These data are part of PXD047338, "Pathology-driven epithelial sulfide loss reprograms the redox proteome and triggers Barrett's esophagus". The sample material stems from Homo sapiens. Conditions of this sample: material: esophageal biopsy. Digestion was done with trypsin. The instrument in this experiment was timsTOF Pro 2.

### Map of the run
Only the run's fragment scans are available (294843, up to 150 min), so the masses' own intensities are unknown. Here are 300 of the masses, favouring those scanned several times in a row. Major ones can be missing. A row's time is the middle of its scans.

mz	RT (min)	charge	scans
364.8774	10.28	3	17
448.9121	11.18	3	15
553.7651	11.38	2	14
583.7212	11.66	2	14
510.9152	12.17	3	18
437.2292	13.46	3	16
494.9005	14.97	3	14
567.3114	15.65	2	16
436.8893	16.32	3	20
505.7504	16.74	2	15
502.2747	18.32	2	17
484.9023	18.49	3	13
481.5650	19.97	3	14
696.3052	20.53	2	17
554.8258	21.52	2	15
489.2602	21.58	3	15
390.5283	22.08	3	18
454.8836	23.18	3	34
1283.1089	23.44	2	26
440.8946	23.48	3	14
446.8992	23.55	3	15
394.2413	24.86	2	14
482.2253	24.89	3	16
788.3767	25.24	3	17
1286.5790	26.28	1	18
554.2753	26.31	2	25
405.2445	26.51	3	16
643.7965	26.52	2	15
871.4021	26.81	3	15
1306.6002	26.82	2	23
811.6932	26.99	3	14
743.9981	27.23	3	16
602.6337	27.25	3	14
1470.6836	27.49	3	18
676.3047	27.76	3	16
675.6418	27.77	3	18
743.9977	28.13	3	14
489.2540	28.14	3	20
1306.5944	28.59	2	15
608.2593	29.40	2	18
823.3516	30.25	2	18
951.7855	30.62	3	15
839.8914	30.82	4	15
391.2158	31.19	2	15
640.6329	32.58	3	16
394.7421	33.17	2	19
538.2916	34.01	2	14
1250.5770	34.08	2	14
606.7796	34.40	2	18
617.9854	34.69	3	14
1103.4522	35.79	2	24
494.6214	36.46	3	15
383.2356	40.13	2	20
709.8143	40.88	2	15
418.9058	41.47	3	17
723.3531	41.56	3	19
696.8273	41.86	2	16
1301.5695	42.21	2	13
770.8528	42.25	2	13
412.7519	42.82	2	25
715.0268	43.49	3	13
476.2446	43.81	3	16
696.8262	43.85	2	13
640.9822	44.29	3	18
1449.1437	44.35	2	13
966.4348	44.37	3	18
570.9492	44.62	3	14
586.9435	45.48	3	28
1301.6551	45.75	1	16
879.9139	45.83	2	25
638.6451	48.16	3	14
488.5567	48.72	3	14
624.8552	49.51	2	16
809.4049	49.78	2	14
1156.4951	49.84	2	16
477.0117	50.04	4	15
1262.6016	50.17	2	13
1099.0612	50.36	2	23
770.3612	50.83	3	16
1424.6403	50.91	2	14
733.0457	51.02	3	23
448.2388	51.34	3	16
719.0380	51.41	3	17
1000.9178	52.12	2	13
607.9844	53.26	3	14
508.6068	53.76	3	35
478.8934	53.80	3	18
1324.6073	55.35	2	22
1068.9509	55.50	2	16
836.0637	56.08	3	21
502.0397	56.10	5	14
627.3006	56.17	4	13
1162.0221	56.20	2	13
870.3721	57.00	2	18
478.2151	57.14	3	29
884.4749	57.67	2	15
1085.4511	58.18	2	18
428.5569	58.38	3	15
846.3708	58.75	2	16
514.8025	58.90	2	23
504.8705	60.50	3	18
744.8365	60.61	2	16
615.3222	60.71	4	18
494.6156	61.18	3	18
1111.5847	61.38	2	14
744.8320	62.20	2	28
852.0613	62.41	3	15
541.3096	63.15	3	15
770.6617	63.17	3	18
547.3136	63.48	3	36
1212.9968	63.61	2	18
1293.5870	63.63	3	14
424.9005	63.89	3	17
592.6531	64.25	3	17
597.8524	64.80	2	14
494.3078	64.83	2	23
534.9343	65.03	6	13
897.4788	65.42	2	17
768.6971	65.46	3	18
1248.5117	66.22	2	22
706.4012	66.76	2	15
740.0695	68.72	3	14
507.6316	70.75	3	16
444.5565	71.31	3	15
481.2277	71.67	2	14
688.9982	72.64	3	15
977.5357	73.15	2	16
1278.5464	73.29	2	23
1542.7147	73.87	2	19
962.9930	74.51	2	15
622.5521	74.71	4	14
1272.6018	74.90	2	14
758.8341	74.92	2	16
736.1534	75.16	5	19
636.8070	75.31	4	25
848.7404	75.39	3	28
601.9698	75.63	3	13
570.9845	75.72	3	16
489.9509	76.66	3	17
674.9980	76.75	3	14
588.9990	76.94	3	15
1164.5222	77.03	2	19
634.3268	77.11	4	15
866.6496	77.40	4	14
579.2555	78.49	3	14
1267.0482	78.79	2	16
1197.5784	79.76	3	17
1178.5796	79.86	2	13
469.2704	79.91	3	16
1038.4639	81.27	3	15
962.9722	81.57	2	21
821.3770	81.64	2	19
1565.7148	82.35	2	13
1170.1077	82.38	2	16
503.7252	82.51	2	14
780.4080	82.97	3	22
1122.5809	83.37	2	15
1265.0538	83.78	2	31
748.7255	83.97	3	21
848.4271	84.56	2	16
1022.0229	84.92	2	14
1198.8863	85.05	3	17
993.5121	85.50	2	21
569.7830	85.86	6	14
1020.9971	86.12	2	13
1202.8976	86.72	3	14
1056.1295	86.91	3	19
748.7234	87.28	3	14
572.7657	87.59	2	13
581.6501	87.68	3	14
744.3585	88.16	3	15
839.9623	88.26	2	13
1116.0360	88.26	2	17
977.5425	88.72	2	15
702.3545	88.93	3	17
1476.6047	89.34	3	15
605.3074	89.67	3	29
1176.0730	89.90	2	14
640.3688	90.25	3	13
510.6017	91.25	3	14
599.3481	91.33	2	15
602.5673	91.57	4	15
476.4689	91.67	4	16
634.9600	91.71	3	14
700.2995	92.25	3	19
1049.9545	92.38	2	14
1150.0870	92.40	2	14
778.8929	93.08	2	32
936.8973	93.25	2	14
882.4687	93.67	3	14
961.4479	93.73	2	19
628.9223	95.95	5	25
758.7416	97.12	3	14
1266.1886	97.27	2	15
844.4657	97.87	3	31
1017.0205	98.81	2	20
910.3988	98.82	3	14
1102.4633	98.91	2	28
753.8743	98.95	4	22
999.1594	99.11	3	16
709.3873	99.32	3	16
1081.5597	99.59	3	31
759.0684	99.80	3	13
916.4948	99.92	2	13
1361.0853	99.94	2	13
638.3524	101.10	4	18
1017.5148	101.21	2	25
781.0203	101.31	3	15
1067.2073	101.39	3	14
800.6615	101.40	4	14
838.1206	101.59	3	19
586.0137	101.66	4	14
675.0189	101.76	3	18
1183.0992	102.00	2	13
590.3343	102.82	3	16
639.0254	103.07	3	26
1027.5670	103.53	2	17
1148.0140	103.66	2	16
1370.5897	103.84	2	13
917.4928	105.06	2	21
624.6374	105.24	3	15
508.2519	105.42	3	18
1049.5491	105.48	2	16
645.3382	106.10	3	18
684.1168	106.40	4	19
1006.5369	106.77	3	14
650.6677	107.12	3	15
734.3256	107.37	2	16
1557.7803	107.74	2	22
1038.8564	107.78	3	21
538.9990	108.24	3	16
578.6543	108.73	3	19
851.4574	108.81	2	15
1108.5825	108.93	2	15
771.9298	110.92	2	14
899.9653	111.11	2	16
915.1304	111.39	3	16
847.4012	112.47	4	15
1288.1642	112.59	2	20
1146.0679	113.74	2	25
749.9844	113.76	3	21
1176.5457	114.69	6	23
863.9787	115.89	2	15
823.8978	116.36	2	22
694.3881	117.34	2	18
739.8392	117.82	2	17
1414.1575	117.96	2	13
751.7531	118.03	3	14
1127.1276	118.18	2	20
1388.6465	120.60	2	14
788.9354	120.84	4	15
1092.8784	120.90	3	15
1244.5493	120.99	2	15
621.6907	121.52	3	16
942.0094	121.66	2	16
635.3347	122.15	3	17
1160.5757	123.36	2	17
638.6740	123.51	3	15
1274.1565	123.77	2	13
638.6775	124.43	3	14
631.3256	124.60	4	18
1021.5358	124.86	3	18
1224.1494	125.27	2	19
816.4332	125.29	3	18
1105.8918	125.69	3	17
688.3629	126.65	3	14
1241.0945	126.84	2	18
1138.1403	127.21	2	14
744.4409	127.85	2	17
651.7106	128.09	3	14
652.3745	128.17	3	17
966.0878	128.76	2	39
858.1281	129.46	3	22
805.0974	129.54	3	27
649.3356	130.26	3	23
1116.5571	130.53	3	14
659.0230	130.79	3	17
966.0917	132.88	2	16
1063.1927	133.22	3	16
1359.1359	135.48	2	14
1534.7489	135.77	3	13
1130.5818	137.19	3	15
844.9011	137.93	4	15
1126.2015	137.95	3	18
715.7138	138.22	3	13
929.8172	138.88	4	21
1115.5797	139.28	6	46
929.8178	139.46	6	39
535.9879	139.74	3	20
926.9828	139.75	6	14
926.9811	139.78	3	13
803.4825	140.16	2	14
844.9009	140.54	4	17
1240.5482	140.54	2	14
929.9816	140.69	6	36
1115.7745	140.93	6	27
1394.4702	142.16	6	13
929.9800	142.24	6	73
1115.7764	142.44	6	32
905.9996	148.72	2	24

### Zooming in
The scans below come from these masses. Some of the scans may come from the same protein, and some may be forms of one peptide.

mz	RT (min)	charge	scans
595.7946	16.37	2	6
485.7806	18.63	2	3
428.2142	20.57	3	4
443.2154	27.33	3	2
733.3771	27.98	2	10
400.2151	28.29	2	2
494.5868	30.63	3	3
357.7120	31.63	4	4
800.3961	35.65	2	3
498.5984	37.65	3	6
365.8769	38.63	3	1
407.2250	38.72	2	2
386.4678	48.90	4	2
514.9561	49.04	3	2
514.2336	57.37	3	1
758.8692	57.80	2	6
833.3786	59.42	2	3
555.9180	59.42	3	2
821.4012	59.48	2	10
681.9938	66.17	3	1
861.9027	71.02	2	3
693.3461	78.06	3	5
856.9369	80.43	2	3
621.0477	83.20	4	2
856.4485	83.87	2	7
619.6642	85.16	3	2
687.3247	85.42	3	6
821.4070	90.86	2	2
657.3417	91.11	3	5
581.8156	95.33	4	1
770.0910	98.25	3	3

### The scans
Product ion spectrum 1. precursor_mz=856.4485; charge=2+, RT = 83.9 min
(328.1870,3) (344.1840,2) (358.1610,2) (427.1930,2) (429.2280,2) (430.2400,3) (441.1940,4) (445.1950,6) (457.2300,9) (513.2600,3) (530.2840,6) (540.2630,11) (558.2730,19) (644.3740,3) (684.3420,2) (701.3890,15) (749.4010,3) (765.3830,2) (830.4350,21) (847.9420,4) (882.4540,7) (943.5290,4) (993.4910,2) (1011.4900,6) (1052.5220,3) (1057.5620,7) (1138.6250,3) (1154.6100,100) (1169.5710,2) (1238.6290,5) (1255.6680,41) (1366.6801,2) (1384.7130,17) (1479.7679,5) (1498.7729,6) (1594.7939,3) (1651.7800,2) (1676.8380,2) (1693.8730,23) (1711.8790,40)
Interpretation: VDIETPNLEGTLTGPR
Probability correct: 99%
Protein: Neuroblast differentiation-associated protein AHNAK (AHNAK, Q09666)
Matched peaks:
mz,ion
1154.6100,y11
1255.6680,y12
1711.8790,prec
830.4350,y8
558.2730,b5
1384.7130,y13
701.3890,y7
540.2630,b5-H2O
457.2300,b4
1057.5620,y10
882.4540,b8
530.2840,a5
1011.4900,b9
1479.7679,y14-H2O
1238.6290,y12-NH3
943.5290,y9
847.9420,prec-NH3++
328.1870,b3
430.2400,y4
1594.7939,y15-H2O
644.3740,y6
749.4010,y14++
358.1610,int. DIE
684.3420,y13-NH3++
1169.5710,b11
1366.6801,b13-NH3
993.4910,b9-H2O
344.1840,int. IET

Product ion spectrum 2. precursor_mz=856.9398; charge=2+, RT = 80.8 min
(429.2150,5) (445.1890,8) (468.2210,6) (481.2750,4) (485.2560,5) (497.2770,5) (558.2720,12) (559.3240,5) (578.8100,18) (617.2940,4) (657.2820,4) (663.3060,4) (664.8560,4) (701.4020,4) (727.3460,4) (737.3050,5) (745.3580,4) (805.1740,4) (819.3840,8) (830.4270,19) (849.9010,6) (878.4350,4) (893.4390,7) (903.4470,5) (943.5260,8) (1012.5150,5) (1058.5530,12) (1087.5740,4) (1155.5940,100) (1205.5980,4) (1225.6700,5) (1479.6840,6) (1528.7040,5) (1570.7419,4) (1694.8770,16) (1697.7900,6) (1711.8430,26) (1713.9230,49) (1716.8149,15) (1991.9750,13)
Against scan 1, this peptide measures about 0.98 Da heavier. Shared peaks include that scan's b5, y7, y8 and y9. Moved by the same mass: scan 1's y10 to 1058.5530, y11 to 1155.5940.
Interpretation: VDIETPN[Deamidated]LEGTLTGPR
Probability correct: 90%
Protein: Neuroblast differentiation-associated protein AHNAK (AHNAK, Q09666)
Matched peaks:
mz,ion
1155.5940,y11
830.4270,y8
1058.5530,y10
558.2720,b5
943.5260,y9
701.4020,y7

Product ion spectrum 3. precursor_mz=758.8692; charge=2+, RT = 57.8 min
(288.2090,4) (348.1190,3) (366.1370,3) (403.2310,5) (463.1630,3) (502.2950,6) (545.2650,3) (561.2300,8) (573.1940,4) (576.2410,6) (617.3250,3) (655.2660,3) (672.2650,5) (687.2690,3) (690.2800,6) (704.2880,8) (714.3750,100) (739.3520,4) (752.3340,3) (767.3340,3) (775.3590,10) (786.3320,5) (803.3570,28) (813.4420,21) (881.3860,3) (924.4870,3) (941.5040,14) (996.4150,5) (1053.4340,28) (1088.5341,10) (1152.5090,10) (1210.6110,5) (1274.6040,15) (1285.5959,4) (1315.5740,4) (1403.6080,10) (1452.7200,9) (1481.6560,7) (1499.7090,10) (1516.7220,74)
Interpretation: IEGEM[Oxidation]QVPDVDIR
Probability correct: 99%
Protein: Neuroblast differentiation-associated protein AHNAK (AHNAK, Q09666)
Matched peaks:
mz,ion
714.3750,y6
1516.7220,prec
803.3570,b7
813.4420,y7
1274.6040,y11
941.5040,y8
775.3590,a7
1088.5341,y9
704.2880,b6
502.2950,y4
786.3320,b7-NH3
403.2310,y3
617.3250,y5
687.2690,b6-NH3
924.4870,y8-NH3

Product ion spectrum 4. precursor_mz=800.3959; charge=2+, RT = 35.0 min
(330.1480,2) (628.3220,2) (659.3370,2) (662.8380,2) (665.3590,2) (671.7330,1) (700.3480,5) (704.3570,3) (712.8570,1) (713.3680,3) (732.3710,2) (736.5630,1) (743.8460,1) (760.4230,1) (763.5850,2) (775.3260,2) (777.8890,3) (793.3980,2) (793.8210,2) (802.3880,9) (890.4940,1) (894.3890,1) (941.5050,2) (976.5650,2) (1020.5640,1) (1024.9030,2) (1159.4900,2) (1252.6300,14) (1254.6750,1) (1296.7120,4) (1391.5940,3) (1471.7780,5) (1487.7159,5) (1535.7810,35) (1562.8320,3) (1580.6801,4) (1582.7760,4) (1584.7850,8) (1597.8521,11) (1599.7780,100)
Interpretation: ISM[Oxidation]PDVDLHM[Oxidation]KGPK
Probability correct: 90%
Protein: Neuroblast differentiation-associated protein AHNAK (AHNAK, Q09666)
Matched peaks:
mz,ion
1599.7780,prec
1252.6300,y11
700.3480,y12++
713.3680,y6
941.5050,y8
330.1480,b3-H2O
743.8460,y13++

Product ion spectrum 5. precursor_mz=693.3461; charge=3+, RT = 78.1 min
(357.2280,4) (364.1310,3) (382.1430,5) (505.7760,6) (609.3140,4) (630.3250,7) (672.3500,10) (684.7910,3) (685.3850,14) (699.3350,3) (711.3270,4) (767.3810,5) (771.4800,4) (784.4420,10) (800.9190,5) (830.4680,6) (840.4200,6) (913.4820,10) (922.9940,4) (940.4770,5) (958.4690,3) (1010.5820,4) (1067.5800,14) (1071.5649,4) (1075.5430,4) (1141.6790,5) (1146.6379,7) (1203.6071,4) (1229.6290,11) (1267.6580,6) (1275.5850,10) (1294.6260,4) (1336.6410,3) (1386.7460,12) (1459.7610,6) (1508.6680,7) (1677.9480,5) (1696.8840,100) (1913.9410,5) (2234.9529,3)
Interpretation: FSM[Oxidation]PGFKAEGPEVDVNLPK
Probability correct: 90%
Protein: Neuroblast differentiation-associated protein AHNAK (AHNAK, Q09666)
Matched peaks:
mz,ion
1696.8840,y16
1067.5800,y10
685.3850,y6
913.4820,y8
784.4420,y7
630.3250,int. PGFKAE
1508.6680,b14
840.4200,y16-NH3++
505.7760,y9++
1267.6580,y12
1913.9410,b18-H2O
382.1430,b3
364.1310,b3-H2O

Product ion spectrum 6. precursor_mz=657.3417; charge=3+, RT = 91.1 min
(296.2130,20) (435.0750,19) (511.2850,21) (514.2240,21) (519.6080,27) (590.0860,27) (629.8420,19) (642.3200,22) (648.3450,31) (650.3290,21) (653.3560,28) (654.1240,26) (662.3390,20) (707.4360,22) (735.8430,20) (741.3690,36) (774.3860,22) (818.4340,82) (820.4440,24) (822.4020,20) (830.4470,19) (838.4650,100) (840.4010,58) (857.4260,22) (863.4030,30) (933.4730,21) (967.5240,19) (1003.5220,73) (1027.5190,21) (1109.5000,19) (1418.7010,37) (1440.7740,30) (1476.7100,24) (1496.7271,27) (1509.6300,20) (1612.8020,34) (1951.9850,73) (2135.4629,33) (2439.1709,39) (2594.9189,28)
Interpretation: VDIKAPDVEGQGLDWSLK
Probability correct: 60%
Protein: Neuroblast differentiation-associated protein AHNAK (AHNAK, Q09666), if the peptide is right
Matched peaks:
mz,ion
838.4650,b8
818.4340,y7
1003.5220,y9
648.3450,y5
1496.7271,y14-H2O
820.4440,b8-H2O
967.5240,b9

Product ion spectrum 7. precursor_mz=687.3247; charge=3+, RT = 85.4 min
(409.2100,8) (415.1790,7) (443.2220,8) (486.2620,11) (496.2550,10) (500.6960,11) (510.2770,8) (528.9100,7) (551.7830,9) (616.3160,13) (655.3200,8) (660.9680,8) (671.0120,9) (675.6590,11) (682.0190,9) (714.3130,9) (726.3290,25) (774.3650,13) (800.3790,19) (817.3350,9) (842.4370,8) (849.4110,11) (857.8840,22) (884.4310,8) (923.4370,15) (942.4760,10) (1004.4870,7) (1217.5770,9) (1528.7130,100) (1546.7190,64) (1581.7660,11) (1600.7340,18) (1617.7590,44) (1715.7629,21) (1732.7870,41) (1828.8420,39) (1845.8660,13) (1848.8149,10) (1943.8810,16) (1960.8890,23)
Interpretation: VDIDAPDVDVHGPDW[Dioxidation]HLK
Probability correct: 30%
Protein: Neuroblast differentiation-associated protein AHNAK (AHNAK, Q09666), if the peptide is right
Matched peaks:
mz,ion
1528.7130,y13-H2O
1546.7190,y13
1617.7590,y14
1732.7870,y15
1828.8420,y16-NH3
726.3290,b7
1960.8890,y17
857.8840,y15-H2O++
1715.7629,y15-NH3
800.3790,y14-H2O++
1600.7340,y14-NH3
1943.8810,y17-NH3
923.4370,y16++
1845.8660,y16
1217.5770,y10-H2O
714.3130,b14-H2O++
884.4310,y7
415.1790,int. DIDA

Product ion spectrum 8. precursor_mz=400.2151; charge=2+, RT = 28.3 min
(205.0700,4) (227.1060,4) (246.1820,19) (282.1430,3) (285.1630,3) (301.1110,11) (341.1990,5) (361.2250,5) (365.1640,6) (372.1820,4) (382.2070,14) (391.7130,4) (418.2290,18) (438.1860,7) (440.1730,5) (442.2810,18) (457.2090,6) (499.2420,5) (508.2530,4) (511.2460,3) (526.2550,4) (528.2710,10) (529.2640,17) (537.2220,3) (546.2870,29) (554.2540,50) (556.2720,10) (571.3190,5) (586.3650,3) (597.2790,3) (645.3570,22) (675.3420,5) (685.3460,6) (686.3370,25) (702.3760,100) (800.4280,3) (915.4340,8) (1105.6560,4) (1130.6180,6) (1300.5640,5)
Interpretation: PGVQGDVK
Probability correct: 99%
Protein: Neuroblast differentiation-associated protein AHNAK (AHNAK, Q09666)
Matched peaks:
mz,ion
702.3760,y7
554.2540,b6
546.2870,y5
645.3570,y6
246.1820,y2
418.2290,y4
529.2640,y5-NH3
382.2070,b4
301.1110,int. QGD
528.2710,y5-H2O
685.3460,y7-NH3

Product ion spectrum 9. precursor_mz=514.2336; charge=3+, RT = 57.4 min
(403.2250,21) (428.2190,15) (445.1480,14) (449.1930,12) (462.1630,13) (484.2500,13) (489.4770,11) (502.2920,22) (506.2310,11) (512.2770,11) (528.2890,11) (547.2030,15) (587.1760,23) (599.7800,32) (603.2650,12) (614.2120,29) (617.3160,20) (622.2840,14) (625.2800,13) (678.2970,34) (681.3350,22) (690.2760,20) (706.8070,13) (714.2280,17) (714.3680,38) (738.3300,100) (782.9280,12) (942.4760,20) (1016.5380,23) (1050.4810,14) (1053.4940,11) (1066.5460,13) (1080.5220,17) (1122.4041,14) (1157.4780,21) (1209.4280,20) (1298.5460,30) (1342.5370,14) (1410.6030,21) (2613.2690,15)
Interpretation: IEGEM[Oxidation]QVPDVDIR, carrying an aluminium ion in place of three protons (+23.958 Da) at an undetermined site
Probability correct: 40%
Protein: Neuroblast differentiation-associated protein AHNAK (AHNAK, Q09666), if the peptide is right
Matched peaks:
mz,ion
714.3680,y6
1298.5460,y11
502.2920,y4
403.2250,y3
617.3160,y5

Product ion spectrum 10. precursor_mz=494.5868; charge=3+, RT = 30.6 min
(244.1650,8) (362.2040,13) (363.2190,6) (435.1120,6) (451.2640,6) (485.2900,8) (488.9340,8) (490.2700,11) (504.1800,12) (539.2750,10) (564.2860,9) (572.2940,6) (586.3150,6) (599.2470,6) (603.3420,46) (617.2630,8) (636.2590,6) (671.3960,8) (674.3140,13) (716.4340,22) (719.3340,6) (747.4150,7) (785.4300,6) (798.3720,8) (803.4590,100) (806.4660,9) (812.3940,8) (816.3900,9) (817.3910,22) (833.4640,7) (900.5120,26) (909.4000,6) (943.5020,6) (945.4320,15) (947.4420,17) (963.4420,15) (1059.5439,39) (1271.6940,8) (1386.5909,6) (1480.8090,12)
Interpretation: FKM[Oxidation]PEM[Dioxidation]NIKAPK
Probability correct: 30%
Protein: Neuroblast differentiation-associated protein AHNAK (AHNAK, Q09666), if the peptide is right
Matched peaks:
mz,ion
1059.5439,y9
244.1650,y2
833.4640,y7

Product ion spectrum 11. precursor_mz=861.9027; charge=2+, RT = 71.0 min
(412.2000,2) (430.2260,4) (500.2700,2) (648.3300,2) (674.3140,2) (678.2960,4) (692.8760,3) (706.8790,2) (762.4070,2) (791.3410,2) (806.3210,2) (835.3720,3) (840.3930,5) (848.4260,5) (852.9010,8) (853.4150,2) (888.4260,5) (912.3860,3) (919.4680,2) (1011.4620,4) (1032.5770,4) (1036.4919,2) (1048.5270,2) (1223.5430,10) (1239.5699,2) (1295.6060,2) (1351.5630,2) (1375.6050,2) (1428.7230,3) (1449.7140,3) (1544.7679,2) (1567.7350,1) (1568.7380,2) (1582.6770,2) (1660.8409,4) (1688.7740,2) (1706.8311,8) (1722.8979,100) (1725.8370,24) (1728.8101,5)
Interpretation: IDVTAPDVSIEEPEGK with an aluminium ion in place of three protons (+23.958 Da) (unlocalised)
Probability correct: 40%
Protein: Neuroblast differentiation-associated protein AHNAK (AHNAK, Q09666), if the peptide is right
Matched peaks:
mz,ion
1223.5430,y11
852.9010,prec-H2O++
888.4260,y8
430.2260,y4
835.3720,b8
500.2700,b5

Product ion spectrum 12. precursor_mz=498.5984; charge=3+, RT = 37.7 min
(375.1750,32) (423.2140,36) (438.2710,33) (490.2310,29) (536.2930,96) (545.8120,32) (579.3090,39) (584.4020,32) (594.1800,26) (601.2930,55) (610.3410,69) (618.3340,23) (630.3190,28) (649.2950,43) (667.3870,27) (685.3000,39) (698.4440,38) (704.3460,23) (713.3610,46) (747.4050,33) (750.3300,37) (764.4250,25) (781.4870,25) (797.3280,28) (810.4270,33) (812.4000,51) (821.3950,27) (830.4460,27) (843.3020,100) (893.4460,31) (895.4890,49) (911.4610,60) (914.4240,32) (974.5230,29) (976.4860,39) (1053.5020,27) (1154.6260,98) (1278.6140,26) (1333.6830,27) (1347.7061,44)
Interpretation: FKM[Oxidation]PEM[Oxidation]NIKVPK
Probability correct: 99%
Protein: Neuroblast differentiation-associated protein AHNAK (AHNAK, Q09666)
Matched peaks:
mz,ion
536.2930,y9++
601.2930,y10-NH3++
1347.7061,b11
649.2950,b5
698.4440,y6
423.2140,b3
584.4020,y5
974.5230,y8
781.4870,y7-CH4SO

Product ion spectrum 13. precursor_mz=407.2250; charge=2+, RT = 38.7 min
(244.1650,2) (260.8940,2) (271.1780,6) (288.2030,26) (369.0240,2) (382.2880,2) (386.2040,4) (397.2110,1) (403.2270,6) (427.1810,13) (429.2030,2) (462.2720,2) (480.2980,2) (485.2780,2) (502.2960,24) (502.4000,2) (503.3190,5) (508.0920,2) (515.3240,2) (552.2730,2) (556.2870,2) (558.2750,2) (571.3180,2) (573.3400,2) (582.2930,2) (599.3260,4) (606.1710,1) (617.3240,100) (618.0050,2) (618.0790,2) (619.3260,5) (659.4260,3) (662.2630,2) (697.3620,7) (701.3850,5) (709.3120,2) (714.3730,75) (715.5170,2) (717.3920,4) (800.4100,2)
Against scan 3, the neutral mass is about 703.29 Da lighter. Recurring here: scan 3's y3, y4, y5 and y6.
Interpretation: VPDVDIR
Probability correct: 99%
Protein: Neuroblast differentiation-associated protein AHNAK (AHNAK, Q09666)
Matched peaks:
mz,ion
617.3240,y5
714.3730,y6
288.2030,y2
502.2960,y4
427.1810,int. PDVD
271.1780,y2-NH3
403.2270,y3
386.2040,y3-NH3
485.2780,y4-NH3

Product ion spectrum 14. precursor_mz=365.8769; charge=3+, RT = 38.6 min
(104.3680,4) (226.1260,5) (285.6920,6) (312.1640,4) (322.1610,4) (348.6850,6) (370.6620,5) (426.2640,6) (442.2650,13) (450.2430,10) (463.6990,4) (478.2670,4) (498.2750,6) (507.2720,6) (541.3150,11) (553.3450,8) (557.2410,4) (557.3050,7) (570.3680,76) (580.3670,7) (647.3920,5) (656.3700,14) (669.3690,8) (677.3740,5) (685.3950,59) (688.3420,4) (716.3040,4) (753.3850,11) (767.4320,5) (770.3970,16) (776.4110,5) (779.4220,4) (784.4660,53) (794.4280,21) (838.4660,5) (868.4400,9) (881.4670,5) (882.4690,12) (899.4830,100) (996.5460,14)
Compared with scan 13, the neutral mass is about 282.17 Da heavier. Shifted by that mass: that scan's y2 to 570.3680 (y5 here), y3 to 685.3950 (y6 here), y4 to 784.4660 (y7 here), y5 to 899.4830 (y8 here), y6 to 996.5460 (y9 here).
Interpretation: VPDVDIRGPK
Probability correct: 99%
Protein: Neuroblast differentiation-associated protein AHNAK (AHNAK, Q09666)
Matched peaks:
mz,ion
899.4830,y8
570.3680,y5
685.3950,y6
784.4660,y7
996.5460,y9
882.4690,y8-NH3
450.2430,y8++
553.3450,y5-NH3
285.6920,y5++
881.4670,y8-H2O
767.4320,y7-NH3

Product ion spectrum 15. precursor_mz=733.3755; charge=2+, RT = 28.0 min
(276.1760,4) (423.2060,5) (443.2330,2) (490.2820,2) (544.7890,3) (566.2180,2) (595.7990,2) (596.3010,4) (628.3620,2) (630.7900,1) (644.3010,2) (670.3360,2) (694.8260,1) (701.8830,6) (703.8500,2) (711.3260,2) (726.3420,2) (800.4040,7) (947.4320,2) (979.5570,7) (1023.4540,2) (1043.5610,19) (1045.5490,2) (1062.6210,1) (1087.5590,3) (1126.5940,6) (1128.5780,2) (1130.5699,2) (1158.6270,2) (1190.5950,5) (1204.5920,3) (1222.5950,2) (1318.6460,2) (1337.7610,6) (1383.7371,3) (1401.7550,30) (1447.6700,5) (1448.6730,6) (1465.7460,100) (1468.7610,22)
Interpretation: FKM[Oxidation]PEM[Oxidation]NIKAPK
Probability correct: 90%
Protein: Neuroblast differentiation-associated protein AHNAK (AHNAK, Q09666)
Matched peaks:
mz,ion
1465.7460,prec
1043.5610,y9
979.5570,y9-CH4SO
1126.5940,y10-CH4SO
1190.5950,y10
423.2060,b3
276.1760,b2
1204.5920,b10-H2O
1087.5590,b9-CH4SO
1023.4540,b8
595.7990,y10++
1222.5950,b10

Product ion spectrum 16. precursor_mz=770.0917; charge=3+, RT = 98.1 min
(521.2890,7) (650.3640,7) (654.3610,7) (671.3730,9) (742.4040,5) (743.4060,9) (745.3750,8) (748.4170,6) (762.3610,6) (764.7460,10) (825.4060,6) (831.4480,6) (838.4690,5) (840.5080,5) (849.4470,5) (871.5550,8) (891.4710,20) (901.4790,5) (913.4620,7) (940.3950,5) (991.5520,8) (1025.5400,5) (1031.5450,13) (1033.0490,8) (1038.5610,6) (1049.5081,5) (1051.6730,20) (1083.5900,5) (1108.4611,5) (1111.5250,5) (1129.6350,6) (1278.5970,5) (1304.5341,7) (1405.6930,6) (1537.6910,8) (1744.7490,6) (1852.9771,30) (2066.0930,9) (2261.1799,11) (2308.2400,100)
Interpretation: VDIKAPDVEGQGLDWSLKIPK
Probability correct: 90%
Protein: Neuroblast differentiation-associated protein AHNAK (AHNAK, Q09666)
Matched peaks:
mz,ion
2308.2400,prec
1852.9771,y17
891.4710,y16++
671.3730,y12++
871.5550,y7
1033.0490,b19++
1038.5610,y19-H2O++
838.4690,b8

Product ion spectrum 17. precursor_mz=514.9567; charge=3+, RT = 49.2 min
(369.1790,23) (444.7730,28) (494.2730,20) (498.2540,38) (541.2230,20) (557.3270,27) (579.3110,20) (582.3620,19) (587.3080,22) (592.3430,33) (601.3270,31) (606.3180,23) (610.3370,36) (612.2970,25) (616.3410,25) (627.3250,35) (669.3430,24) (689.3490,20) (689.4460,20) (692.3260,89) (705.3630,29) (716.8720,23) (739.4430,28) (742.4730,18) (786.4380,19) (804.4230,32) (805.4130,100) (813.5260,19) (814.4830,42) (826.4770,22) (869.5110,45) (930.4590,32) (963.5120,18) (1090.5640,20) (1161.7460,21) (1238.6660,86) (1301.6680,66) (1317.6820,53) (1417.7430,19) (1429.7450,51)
Interpretation: LKGPDVKLPDM[Oxidation]SVK
Probability correct: 90%
Protein: Neuroblast differentiation-associated protein AHNAK (AHNAK, Q09666)
Matched peaks:
mz,ion
805.4130,y7
692.3260,y6
1301.6680,y12
1429.7450,y13
869.5110,y8-CH4SO
592.3430,b6-H2O
369.1790,int. GPDV

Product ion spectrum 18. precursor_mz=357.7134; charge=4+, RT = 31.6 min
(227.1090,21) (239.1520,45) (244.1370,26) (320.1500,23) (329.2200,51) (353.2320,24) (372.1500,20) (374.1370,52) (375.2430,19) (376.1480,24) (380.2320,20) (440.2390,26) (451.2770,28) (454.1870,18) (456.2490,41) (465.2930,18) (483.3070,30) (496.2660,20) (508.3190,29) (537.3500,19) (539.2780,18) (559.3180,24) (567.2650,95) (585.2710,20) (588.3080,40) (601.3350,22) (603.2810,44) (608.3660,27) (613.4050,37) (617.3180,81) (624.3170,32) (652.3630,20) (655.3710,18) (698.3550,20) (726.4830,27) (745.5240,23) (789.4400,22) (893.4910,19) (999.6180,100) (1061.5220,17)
Interpretation: VKTPEM[Oxidation]IIQKPK
Probability correct: 90%
Protein: Neuroblast differentiation-associated protein AHNAK (AHNAK, Q09666)
Matched peaks:
mz,ion
329.2200,b3
456.2490,b8-NH3++
613.4050,y5
726.4830,y6

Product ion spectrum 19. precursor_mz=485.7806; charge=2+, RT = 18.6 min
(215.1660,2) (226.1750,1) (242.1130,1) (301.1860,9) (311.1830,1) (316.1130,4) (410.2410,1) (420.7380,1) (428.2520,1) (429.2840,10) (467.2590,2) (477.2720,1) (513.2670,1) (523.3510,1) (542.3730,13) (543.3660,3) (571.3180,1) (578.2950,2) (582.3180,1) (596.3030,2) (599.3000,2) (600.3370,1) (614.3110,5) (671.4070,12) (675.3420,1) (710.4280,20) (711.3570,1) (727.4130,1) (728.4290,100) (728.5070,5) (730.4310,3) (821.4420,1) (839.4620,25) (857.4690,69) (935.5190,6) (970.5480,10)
Interpretation: LEGELKGPK
Probability correct: 99%
Protein: Neuroblast differentiation-associated protein AHNAK (AHNAK, Q09666)
Matched peaks:
mz,ion
728.4290,y7
857.4690,y8
839.4620,y8-H2O
710.4280,y7-H2O
542.3730,y5
671.4070,y6
429.2840,y4
301.1860,y3
316.1130,int. EGE
428.2520,int. GELK
477.2720,prec-NH3++

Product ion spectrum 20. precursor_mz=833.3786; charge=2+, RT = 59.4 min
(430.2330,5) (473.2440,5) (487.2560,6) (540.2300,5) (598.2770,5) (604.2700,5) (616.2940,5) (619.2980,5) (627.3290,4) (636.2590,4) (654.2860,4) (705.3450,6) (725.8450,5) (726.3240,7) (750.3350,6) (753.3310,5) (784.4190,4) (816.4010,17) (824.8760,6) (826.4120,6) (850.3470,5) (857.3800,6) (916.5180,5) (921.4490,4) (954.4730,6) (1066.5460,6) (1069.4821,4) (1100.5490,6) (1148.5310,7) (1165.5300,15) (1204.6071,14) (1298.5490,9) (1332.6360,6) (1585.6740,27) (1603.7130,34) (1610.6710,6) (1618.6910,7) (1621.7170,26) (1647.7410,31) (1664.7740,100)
Interpretation: VDTNAPDLSLEGPEGK with an aluminium ion in place of three protons (+23.958 Da) (unlocalised)
Probability correct: 40%
Protein: Neuroblast differentiation-associated protein AHNAK (AHNAK, Q09666), if the peptide is right
Matched peaks:
mz,ion
816.4010,y8
1165.5300,y11
726.3240,y14++
824.8760,prec-NH3++
487.2560,y5
616.2940,y6
430.2330,y4
850.3470,b8
598.2770,b6

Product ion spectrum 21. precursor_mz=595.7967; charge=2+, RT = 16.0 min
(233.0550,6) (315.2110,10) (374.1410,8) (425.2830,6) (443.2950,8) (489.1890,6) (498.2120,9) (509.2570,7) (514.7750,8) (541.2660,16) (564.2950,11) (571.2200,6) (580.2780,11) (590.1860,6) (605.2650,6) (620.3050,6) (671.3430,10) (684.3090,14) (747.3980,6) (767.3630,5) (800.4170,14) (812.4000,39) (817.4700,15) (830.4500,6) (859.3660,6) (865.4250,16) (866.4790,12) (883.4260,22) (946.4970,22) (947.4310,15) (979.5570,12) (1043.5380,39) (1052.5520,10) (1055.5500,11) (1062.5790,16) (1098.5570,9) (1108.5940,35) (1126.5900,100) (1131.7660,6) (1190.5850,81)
Interpretation: M[Oxidation]PEM[Oxidation]NIKAPK
Probability correct: 99%
Protein: Neuroblast differentiation-associated protein AHNAK (AHNAK, Q09666)
Matched peaks:
mz,ion
1190.5850,prec
1043.5380,y9
883.4260,b8-CH4SO
946.4970,y8
817.4700,y7
947.4310,b8
979.5570,y9-CH4SO
374.1410,b3
443.2950,y4
425.2830,y4-H2O
859.3660,b7-NH3
571.2200,b5-CH4SO

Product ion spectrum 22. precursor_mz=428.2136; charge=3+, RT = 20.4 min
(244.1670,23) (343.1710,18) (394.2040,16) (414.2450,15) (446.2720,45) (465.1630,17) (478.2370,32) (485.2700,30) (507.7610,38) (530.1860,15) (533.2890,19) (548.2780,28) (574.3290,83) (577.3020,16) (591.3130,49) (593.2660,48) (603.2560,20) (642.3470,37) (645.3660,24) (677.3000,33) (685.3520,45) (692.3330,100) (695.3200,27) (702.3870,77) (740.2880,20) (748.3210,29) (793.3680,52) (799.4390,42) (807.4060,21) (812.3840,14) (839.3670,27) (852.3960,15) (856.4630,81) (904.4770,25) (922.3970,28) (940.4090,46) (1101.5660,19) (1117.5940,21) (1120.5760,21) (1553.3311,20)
Interpretation: VKGEYDM[Oxidation]TVPK
Probability correct: 99%
Protein: Neuroblast differentiation-associated protein AHNAK (AHNAK, Q09666)
Matched peaks:
mz,ion
692.3330,b6
591.3130,y5
940.4090,b8
642.3470,y6-CH4SO
922.3970,b8-H2O
839.3670,b7
244.1670,y2
465.1630,int. GEYD
577.3020,b5
852.3960,y7-NH3
414.2450,b4

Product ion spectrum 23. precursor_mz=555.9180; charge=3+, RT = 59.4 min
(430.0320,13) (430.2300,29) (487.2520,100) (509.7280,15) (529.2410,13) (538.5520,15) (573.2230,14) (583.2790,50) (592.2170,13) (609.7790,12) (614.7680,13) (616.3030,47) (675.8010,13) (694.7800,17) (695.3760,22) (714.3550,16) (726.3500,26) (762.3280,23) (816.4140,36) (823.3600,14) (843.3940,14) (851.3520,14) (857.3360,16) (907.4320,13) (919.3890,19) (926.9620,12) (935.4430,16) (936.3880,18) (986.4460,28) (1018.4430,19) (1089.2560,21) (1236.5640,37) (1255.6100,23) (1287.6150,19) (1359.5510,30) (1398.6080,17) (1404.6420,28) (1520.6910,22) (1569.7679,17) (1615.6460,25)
Interpretation: unidentified

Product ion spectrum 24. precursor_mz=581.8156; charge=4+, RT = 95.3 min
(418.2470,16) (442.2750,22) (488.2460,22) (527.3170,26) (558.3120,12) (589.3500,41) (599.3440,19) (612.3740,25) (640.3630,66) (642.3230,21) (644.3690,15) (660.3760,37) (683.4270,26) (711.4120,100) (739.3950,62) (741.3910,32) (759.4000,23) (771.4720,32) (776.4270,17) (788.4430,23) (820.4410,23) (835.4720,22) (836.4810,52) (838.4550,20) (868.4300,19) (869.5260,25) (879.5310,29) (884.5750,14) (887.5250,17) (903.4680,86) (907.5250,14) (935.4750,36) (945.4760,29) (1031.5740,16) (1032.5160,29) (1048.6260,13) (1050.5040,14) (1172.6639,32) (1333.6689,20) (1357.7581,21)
Interpretation: VDIKAPDVEGQGLDW[Oxidation]SLKIPK
Probability correct: 30%
Protein: Neuroblast differentiation-associated protein AHNAK (AHNAK, Q09666), if the peptide is right
Matched peaks:
mz,ion
739.3950,b7
1172.6639,y10
1032.5160,b19-NH3++
527.3170,b5
869.5260,y7-H2O
820.4410,b8-H2O
1357.7581,y12
838.4550,b8
887.5250,y7

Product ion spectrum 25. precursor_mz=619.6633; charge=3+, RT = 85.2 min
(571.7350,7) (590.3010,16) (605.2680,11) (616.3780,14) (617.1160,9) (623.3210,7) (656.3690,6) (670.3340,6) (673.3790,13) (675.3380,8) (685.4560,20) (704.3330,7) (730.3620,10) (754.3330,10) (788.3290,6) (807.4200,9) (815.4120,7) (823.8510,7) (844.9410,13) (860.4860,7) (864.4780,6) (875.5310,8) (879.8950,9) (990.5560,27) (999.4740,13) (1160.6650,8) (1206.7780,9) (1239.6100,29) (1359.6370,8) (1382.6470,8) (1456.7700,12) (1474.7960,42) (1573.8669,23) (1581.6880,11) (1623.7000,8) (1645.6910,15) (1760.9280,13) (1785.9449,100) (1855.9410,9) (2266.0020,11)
Interpretation: APDVEGQGLDW[Trp->Kynurenin]SLKIPK
Probability correct: 90%
Protein: Neuroblast differentiation-associated protein AHNAK (AHNAK, Q09666)
Matched peaks:
mz,ion
1785.9449,y16
1474.7960,y13
990.5560,y8
1573.8669,y14
685.4560,y6
844.9410,y15++
673.3790,y12++
1456.7700,y13-H2O
754.3330,b8
807.4200,b15++
875.5310,y7
1160.6650,y10

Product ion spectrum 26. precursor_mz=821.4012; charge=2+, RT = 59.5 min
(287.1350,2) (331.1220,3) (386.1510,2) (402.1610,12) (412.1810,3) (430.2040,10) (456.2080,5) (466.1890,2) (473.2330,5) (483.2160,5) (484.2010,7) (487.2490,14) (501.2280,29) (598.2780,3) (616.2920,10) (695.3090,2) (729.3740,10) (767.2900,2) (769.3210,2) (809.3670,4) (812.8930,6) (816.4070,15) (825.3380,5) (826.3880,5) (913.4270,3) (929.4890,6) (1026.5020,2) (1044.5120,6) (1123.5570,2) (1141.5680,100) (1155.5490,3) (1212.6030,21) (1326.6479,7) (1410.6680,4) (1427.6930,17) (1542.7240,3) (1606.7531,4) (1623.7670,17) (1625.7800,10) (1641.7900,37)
Interpretation: VDTNAPDLSLEGPEGK
Probability correct: 99%
Protein: Neuroblast differentiation-associated protein AHNAK (AHNAK, Q09666)
Matched peaks:
mz,ion
1141.5680,y11
1641.7900,prec
501.2280,b5
1212.6030,y12
1427.6930,y14
816.4070,y8
487.2490,y5
402.1610,int. DTNA
616.2920,y6
729.3740,y7
1326.6479,y13
484.2010,b5-NH3
929.4890,y9
1044.5120,y10
812.8930,prec-NH3++
473.2330,a5
483.2160,b5-H2O
826.3880,b8
1410.6680,y14-NH3
809.3670,b8-NH3
412.1810,b4-H2O
1155.5490,b11
331.1220,int. DTN
1542.7240,y15
913.4270,b9
598.2780,b6
1123.5570,y11-H2O
287.1350,int. TNA
1026.5020,b10

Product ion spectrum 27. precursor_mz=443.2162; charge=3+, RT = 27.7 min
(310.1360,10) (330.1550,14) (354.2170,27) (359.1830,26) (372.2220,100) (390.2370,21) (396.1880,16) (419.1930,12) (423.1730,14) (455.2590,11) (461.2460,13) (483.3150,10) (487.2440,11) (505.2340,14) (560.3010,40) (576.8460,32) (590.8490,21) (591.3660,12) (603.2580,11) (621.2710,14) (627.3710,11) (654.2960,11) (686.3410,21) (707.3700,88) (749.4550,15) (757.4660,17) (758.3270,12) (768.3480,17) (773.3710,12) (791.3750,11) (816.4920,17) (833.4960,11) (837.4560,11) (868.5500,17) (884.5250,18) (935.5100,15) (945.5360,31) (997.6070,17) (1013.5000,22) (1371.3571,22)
Interpretation: M[Oxidation]KM[Oxidation]PTFSTPGAK
Probability correct: 90%
Protein: Neuroblast differentiation-associated protein AHNAK (AHNAK, Q09666)
Matched peaks:
mz,ion
372.2220,y4
707.3700,y7
560.3010,y6
768.3480,b6
621.2710,b5
423.1730,b3
791.3750,b7-CH4SO
455.2590,y5-H2O
603.2580,b5-H2O

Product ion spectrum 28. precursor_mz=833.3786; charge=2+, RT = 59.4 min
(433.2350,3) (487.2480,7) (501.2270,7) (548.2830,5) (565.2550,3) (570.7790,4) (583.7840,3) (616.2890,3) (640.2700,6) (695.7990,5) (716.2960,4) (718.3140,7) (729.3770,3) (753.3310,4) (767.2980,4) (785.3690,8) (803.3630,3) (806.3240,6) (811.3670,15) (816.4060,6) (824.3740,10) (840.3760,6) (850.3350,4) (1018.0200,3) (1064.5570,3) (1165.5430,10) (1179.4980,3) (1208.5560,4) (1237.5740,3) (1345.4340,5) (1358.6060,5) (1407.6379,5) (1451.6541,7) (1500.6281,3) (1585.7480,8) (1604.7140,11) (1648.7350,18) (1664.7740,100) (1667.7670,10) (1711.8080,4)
Interpretation: VDTNAPDLSLEGPEGK with an aluminium ion in place of three protons (+23.958 Da) (unlocalised)
Probability correct: 40%
Protein: Neuroblast differentiation-associated protein AHNAK (AHNAK, Q09666), if the peptide is right
Matched peaks:
mz,ion
824.3740,prec-H2O++
501.2270,b5
487.2480,y5
1451.6541,y14
816.4060,y8
1179.4980,b11
616.2890,y6
729.3770,y7

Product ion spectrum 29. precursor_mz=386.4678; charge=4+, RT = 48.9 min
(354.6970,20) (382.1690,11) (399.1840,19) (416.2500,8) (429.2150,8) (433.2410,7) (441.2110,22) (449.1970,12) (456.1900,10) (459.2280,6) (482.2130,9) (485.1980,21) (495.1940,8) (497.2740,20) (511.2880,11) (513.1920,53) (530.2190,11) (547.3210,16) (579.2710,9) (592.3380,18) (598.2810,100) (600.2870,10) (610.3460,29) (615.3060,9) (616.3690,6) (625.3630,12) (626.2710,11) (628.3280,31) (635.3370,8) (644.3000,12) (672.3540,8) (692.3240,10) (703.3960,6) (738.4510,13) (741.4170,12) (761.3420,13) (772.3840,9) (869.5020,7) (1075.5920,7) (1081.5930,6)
Interpretation: LKGPDVKLPDM[Oxidation]SVK
Probability correct: 90%
Protein: Neuroblast differentiation-associated protein AHNAK (AHNAK, Q09666)
Matched peaks:
mz,ion
628.3280,y6-CH4SO
610.3460,b6
592.3380,b6-H2O
738.4510,b7
741.4170,y7-CH4SO
511.2880,b5
692.3240,y6
416.2500,y4-CH4SO

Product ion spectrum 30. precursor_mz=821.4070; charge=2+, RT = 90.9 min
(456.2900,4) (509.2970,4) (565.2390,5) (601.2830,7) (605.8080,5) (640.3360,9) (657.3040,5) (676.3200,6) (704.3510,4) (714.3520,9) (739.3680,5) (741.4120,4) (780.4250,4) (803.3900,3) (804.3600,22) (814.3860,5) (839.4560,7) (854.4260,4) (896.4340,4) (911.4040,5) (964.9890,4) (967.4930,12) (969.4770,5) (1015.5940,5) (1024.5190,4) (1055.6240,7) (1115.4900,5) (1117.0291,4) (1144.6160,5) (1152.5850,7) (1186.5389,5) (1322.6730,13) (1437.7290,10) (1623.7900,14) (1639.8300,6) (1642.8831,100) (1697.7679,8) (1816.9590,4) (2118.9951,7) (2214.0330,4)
Interpretation: VDIKAPDVEGQGLDW
Probability correct: 99%
Protein: Neuroblast differentiation-associated protein AHNAK (AHNAK, Q09666)
Matched peaks:
mz,ion
804.3600,y7
1322.6730,b13
967.4930,b9
1437.7290,b14
714.3520,y13++
1152.5850,b11
1186.5389,y11
1115.4900,y10
657.3040,y6-H2O
1024.5190,b10
456.2900,b4
509.2970,b5-H2O

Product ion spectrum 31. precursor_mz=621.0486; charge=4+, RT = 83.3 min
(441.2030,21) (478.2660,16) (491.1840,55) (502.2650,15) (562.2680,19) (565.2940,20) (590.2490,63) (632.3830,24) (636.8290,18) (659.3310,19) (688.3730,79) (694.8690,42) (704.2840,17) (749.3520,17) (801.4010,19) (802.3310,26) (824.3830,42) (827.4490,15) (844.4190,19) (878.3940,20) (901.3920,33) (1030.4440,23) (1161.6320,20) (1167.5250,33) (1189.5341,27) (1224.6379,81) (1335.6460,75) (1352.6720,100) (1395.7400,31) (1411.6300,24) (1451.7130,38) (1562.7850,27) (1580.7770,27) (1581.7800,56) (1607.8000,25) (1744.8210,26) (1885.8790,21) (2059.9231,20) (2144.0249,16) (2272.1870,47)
Interpretation: M[Oxidation]DIDVPDVEVQGPDWHLKM[Oxidation]PK
Probability correct: 99%
Protein: Neuroblast differentiation-associated protein AHNAK (AHNAK, Q09666)
Matched peaks:
mz,ion
1352.6720,y11
1224.6379,y10
1335.6460,y11-NH3
590.2490,b5
491.1840,b4
901.3920,b8
1562.7850,y13-H2O
1580.7770,y13
802.3310,b7
1411.6300,b13
632.3830,y5
1030.4440,b9
478.2660,y7++
502.2650,y4-NH3

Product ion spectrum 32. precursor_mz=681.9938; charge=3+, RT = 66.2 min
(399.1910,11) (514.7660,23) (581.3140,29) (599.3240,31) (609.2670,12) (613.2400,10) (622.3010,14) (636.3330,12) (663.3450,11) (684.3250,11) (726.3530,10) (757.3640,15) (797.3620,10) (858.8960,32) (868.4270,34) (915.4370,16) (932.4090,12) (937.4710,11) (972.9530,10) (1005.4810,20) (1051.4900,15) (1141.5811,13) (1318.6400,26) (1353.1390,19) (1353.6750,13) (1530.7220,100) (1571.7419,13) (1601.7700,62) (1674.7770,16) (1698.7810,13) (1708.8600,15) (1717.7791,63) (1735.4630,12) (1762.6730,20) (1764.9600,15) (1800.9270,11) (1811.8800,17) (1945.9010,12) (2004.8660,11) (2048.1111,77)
Interpretation: VDIDAPDVDVHGPDW[Oxidation]HLK
Probability correct: 65%
Also possible: VDIDAPDVDVHGPDWH[Oxidation]LK (prob. 5%)
Positional isomers that this scan does not fully resolve.
Protein: Neuroblast differentiation-associated protein AHNAK (AHNAK, Q09666), if the peptide is right
Matched peaks, taking the likeliest candidate:
mz,ion
1530.7220,y13
1601.7700,y14
868.4270,y7
858.8960,y15++
599.3240,y4
581.3140,y4-H2O
1318.6400,y11
1005.4810,y8
1811.8800,y16-H2O
915.4370,y16++
757.3640,y13-NH3++
1698.7810,y15-H2O
972.9530,y17++

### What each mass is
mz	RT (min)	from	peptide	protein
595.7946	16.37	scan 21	M[Oxidation]PEM[Oxidation]NIKAPK	AHNAK
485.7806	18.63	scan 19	LEGELKGPK	AHNAK
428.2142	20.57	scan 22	VKGEYDM[Oxidation]TVPK	AHNAK
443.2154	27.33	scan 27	M[Oxidation]KM[Oxidation]PTFSTPGAK	AHNAK
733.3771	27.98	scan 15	FKM[Oxidation]PEM[Oxidation]NIKAPK	AHNAK
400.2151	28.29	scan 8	PGVQGDVK	AHNAK
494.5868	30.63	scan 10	FKM[Oxidation]PEM[Dioxidation]NIKAPK (only a guess)	AHNAK, if the peptide is right
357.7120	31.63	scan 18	VKTPEM[Oxidation]IIQKPK	AHNAK
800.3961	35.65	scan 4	ISM[Oxidation]PDVDLHM[Oxidation]KGPK	AHNAK
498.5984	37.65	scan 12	FKM[Oxidation]PEM[Oxidation]NIKVPK	AHNAK
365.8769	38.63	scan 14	VPDVDIRGPK	AHNAK
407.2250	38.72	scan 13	VPDVDIR	AHNAK
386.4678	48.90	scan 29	LKGPDVKLPDM[Oxidation]SVK	AHNAK
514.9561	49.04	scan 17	LKGPDVKLPDM[Oxidation]SVK	AHNAK
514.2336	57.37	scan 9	IEGEM[Oxidation]QVPDVDIR and an aluminium ion in place of three protons (+23.958 Da), position not fixed by the fragments (only a guess)	AHNAK, if the peptide is right
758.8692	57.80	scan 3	IEGEM[Oxidation]QVPDVDIR	AHNAK
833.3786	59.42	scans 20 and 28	VDTNAPDLSLEGPEGK with an aluminium ion in place of three protons (+23.958 Da) (unlocalised) (only a guess)	AHNAK, if the peptide is right
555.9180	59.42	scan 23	unknown	-
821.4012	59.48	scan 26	VDTNAPDLSLEGPEGK	AHNAK
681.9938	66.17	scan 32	VDIDAPDVDVHGPDW[Oxidation]HLK (uncertain)	AHNAK, if the peptide is right
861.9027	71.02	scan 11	IDVTAPDVSIEEPEGK with an aluminium ion in place of three protons (+23.958 Da); the site is not settled (only a guess)	AHNAK, if the peptide is right
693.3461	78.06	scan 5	FSM[Oxidation]PGFKAEGPEVDVNLPK	AHNAK
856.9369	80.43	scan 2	VDIETPN[Deamidated]LEGTLTGPR	AHNAK
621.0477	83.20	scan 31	M[Oxidation]DIDVPDVEVQGPDWHLKM[Oxidation]PK	AHNAK
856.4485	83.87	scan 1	VDIETPNLEGTLTGPR	AHNAK
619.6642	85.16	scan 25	APDVEGQGLDW[Trp->Kynurenin]SLKIPK	AHNAK
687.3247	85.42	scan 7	VDIDAPDVDVHGPDW[Dioxidation]HLK (only a guess)	AHNAK, if the peptide is right
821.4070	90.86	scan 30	VDIKAPDVEGQGLDW	AHNAK
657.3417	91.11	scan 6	VDIKAPDVEGQGLDWSLK (uncertain)	AHNAK, if the peptide is right
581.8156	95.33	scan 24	VDIKAPDVEGQGLDW[Oxidation]SLKIPK (only a guess)	AHNAK, if the peptide is right
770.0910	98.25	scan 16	VDIKAPDVEGQGLDWSLKIPK	AHNAK

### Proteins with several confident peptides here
- Scans 1, 2, 3, 4, 5, 8, 12, 13, 14, 15, 16, 17, 18, 19, 21, 22, 25, 26, 27, 29, 30 and 31: 20 peptides of Neuroblast differentiation-associated protein AHNAK (AHNAK, Q09666). These scans cover residues 488-499, 523-530, 541-556, 631-642, 680-693, 722-730, 806-817, 859-879, 885-903, 934-970, 1034-1049 and 1092-1128 of its 5890 residues. Scans 6, 7, 9, 10, 11, 20, 24, 28 and 32 may belong here too.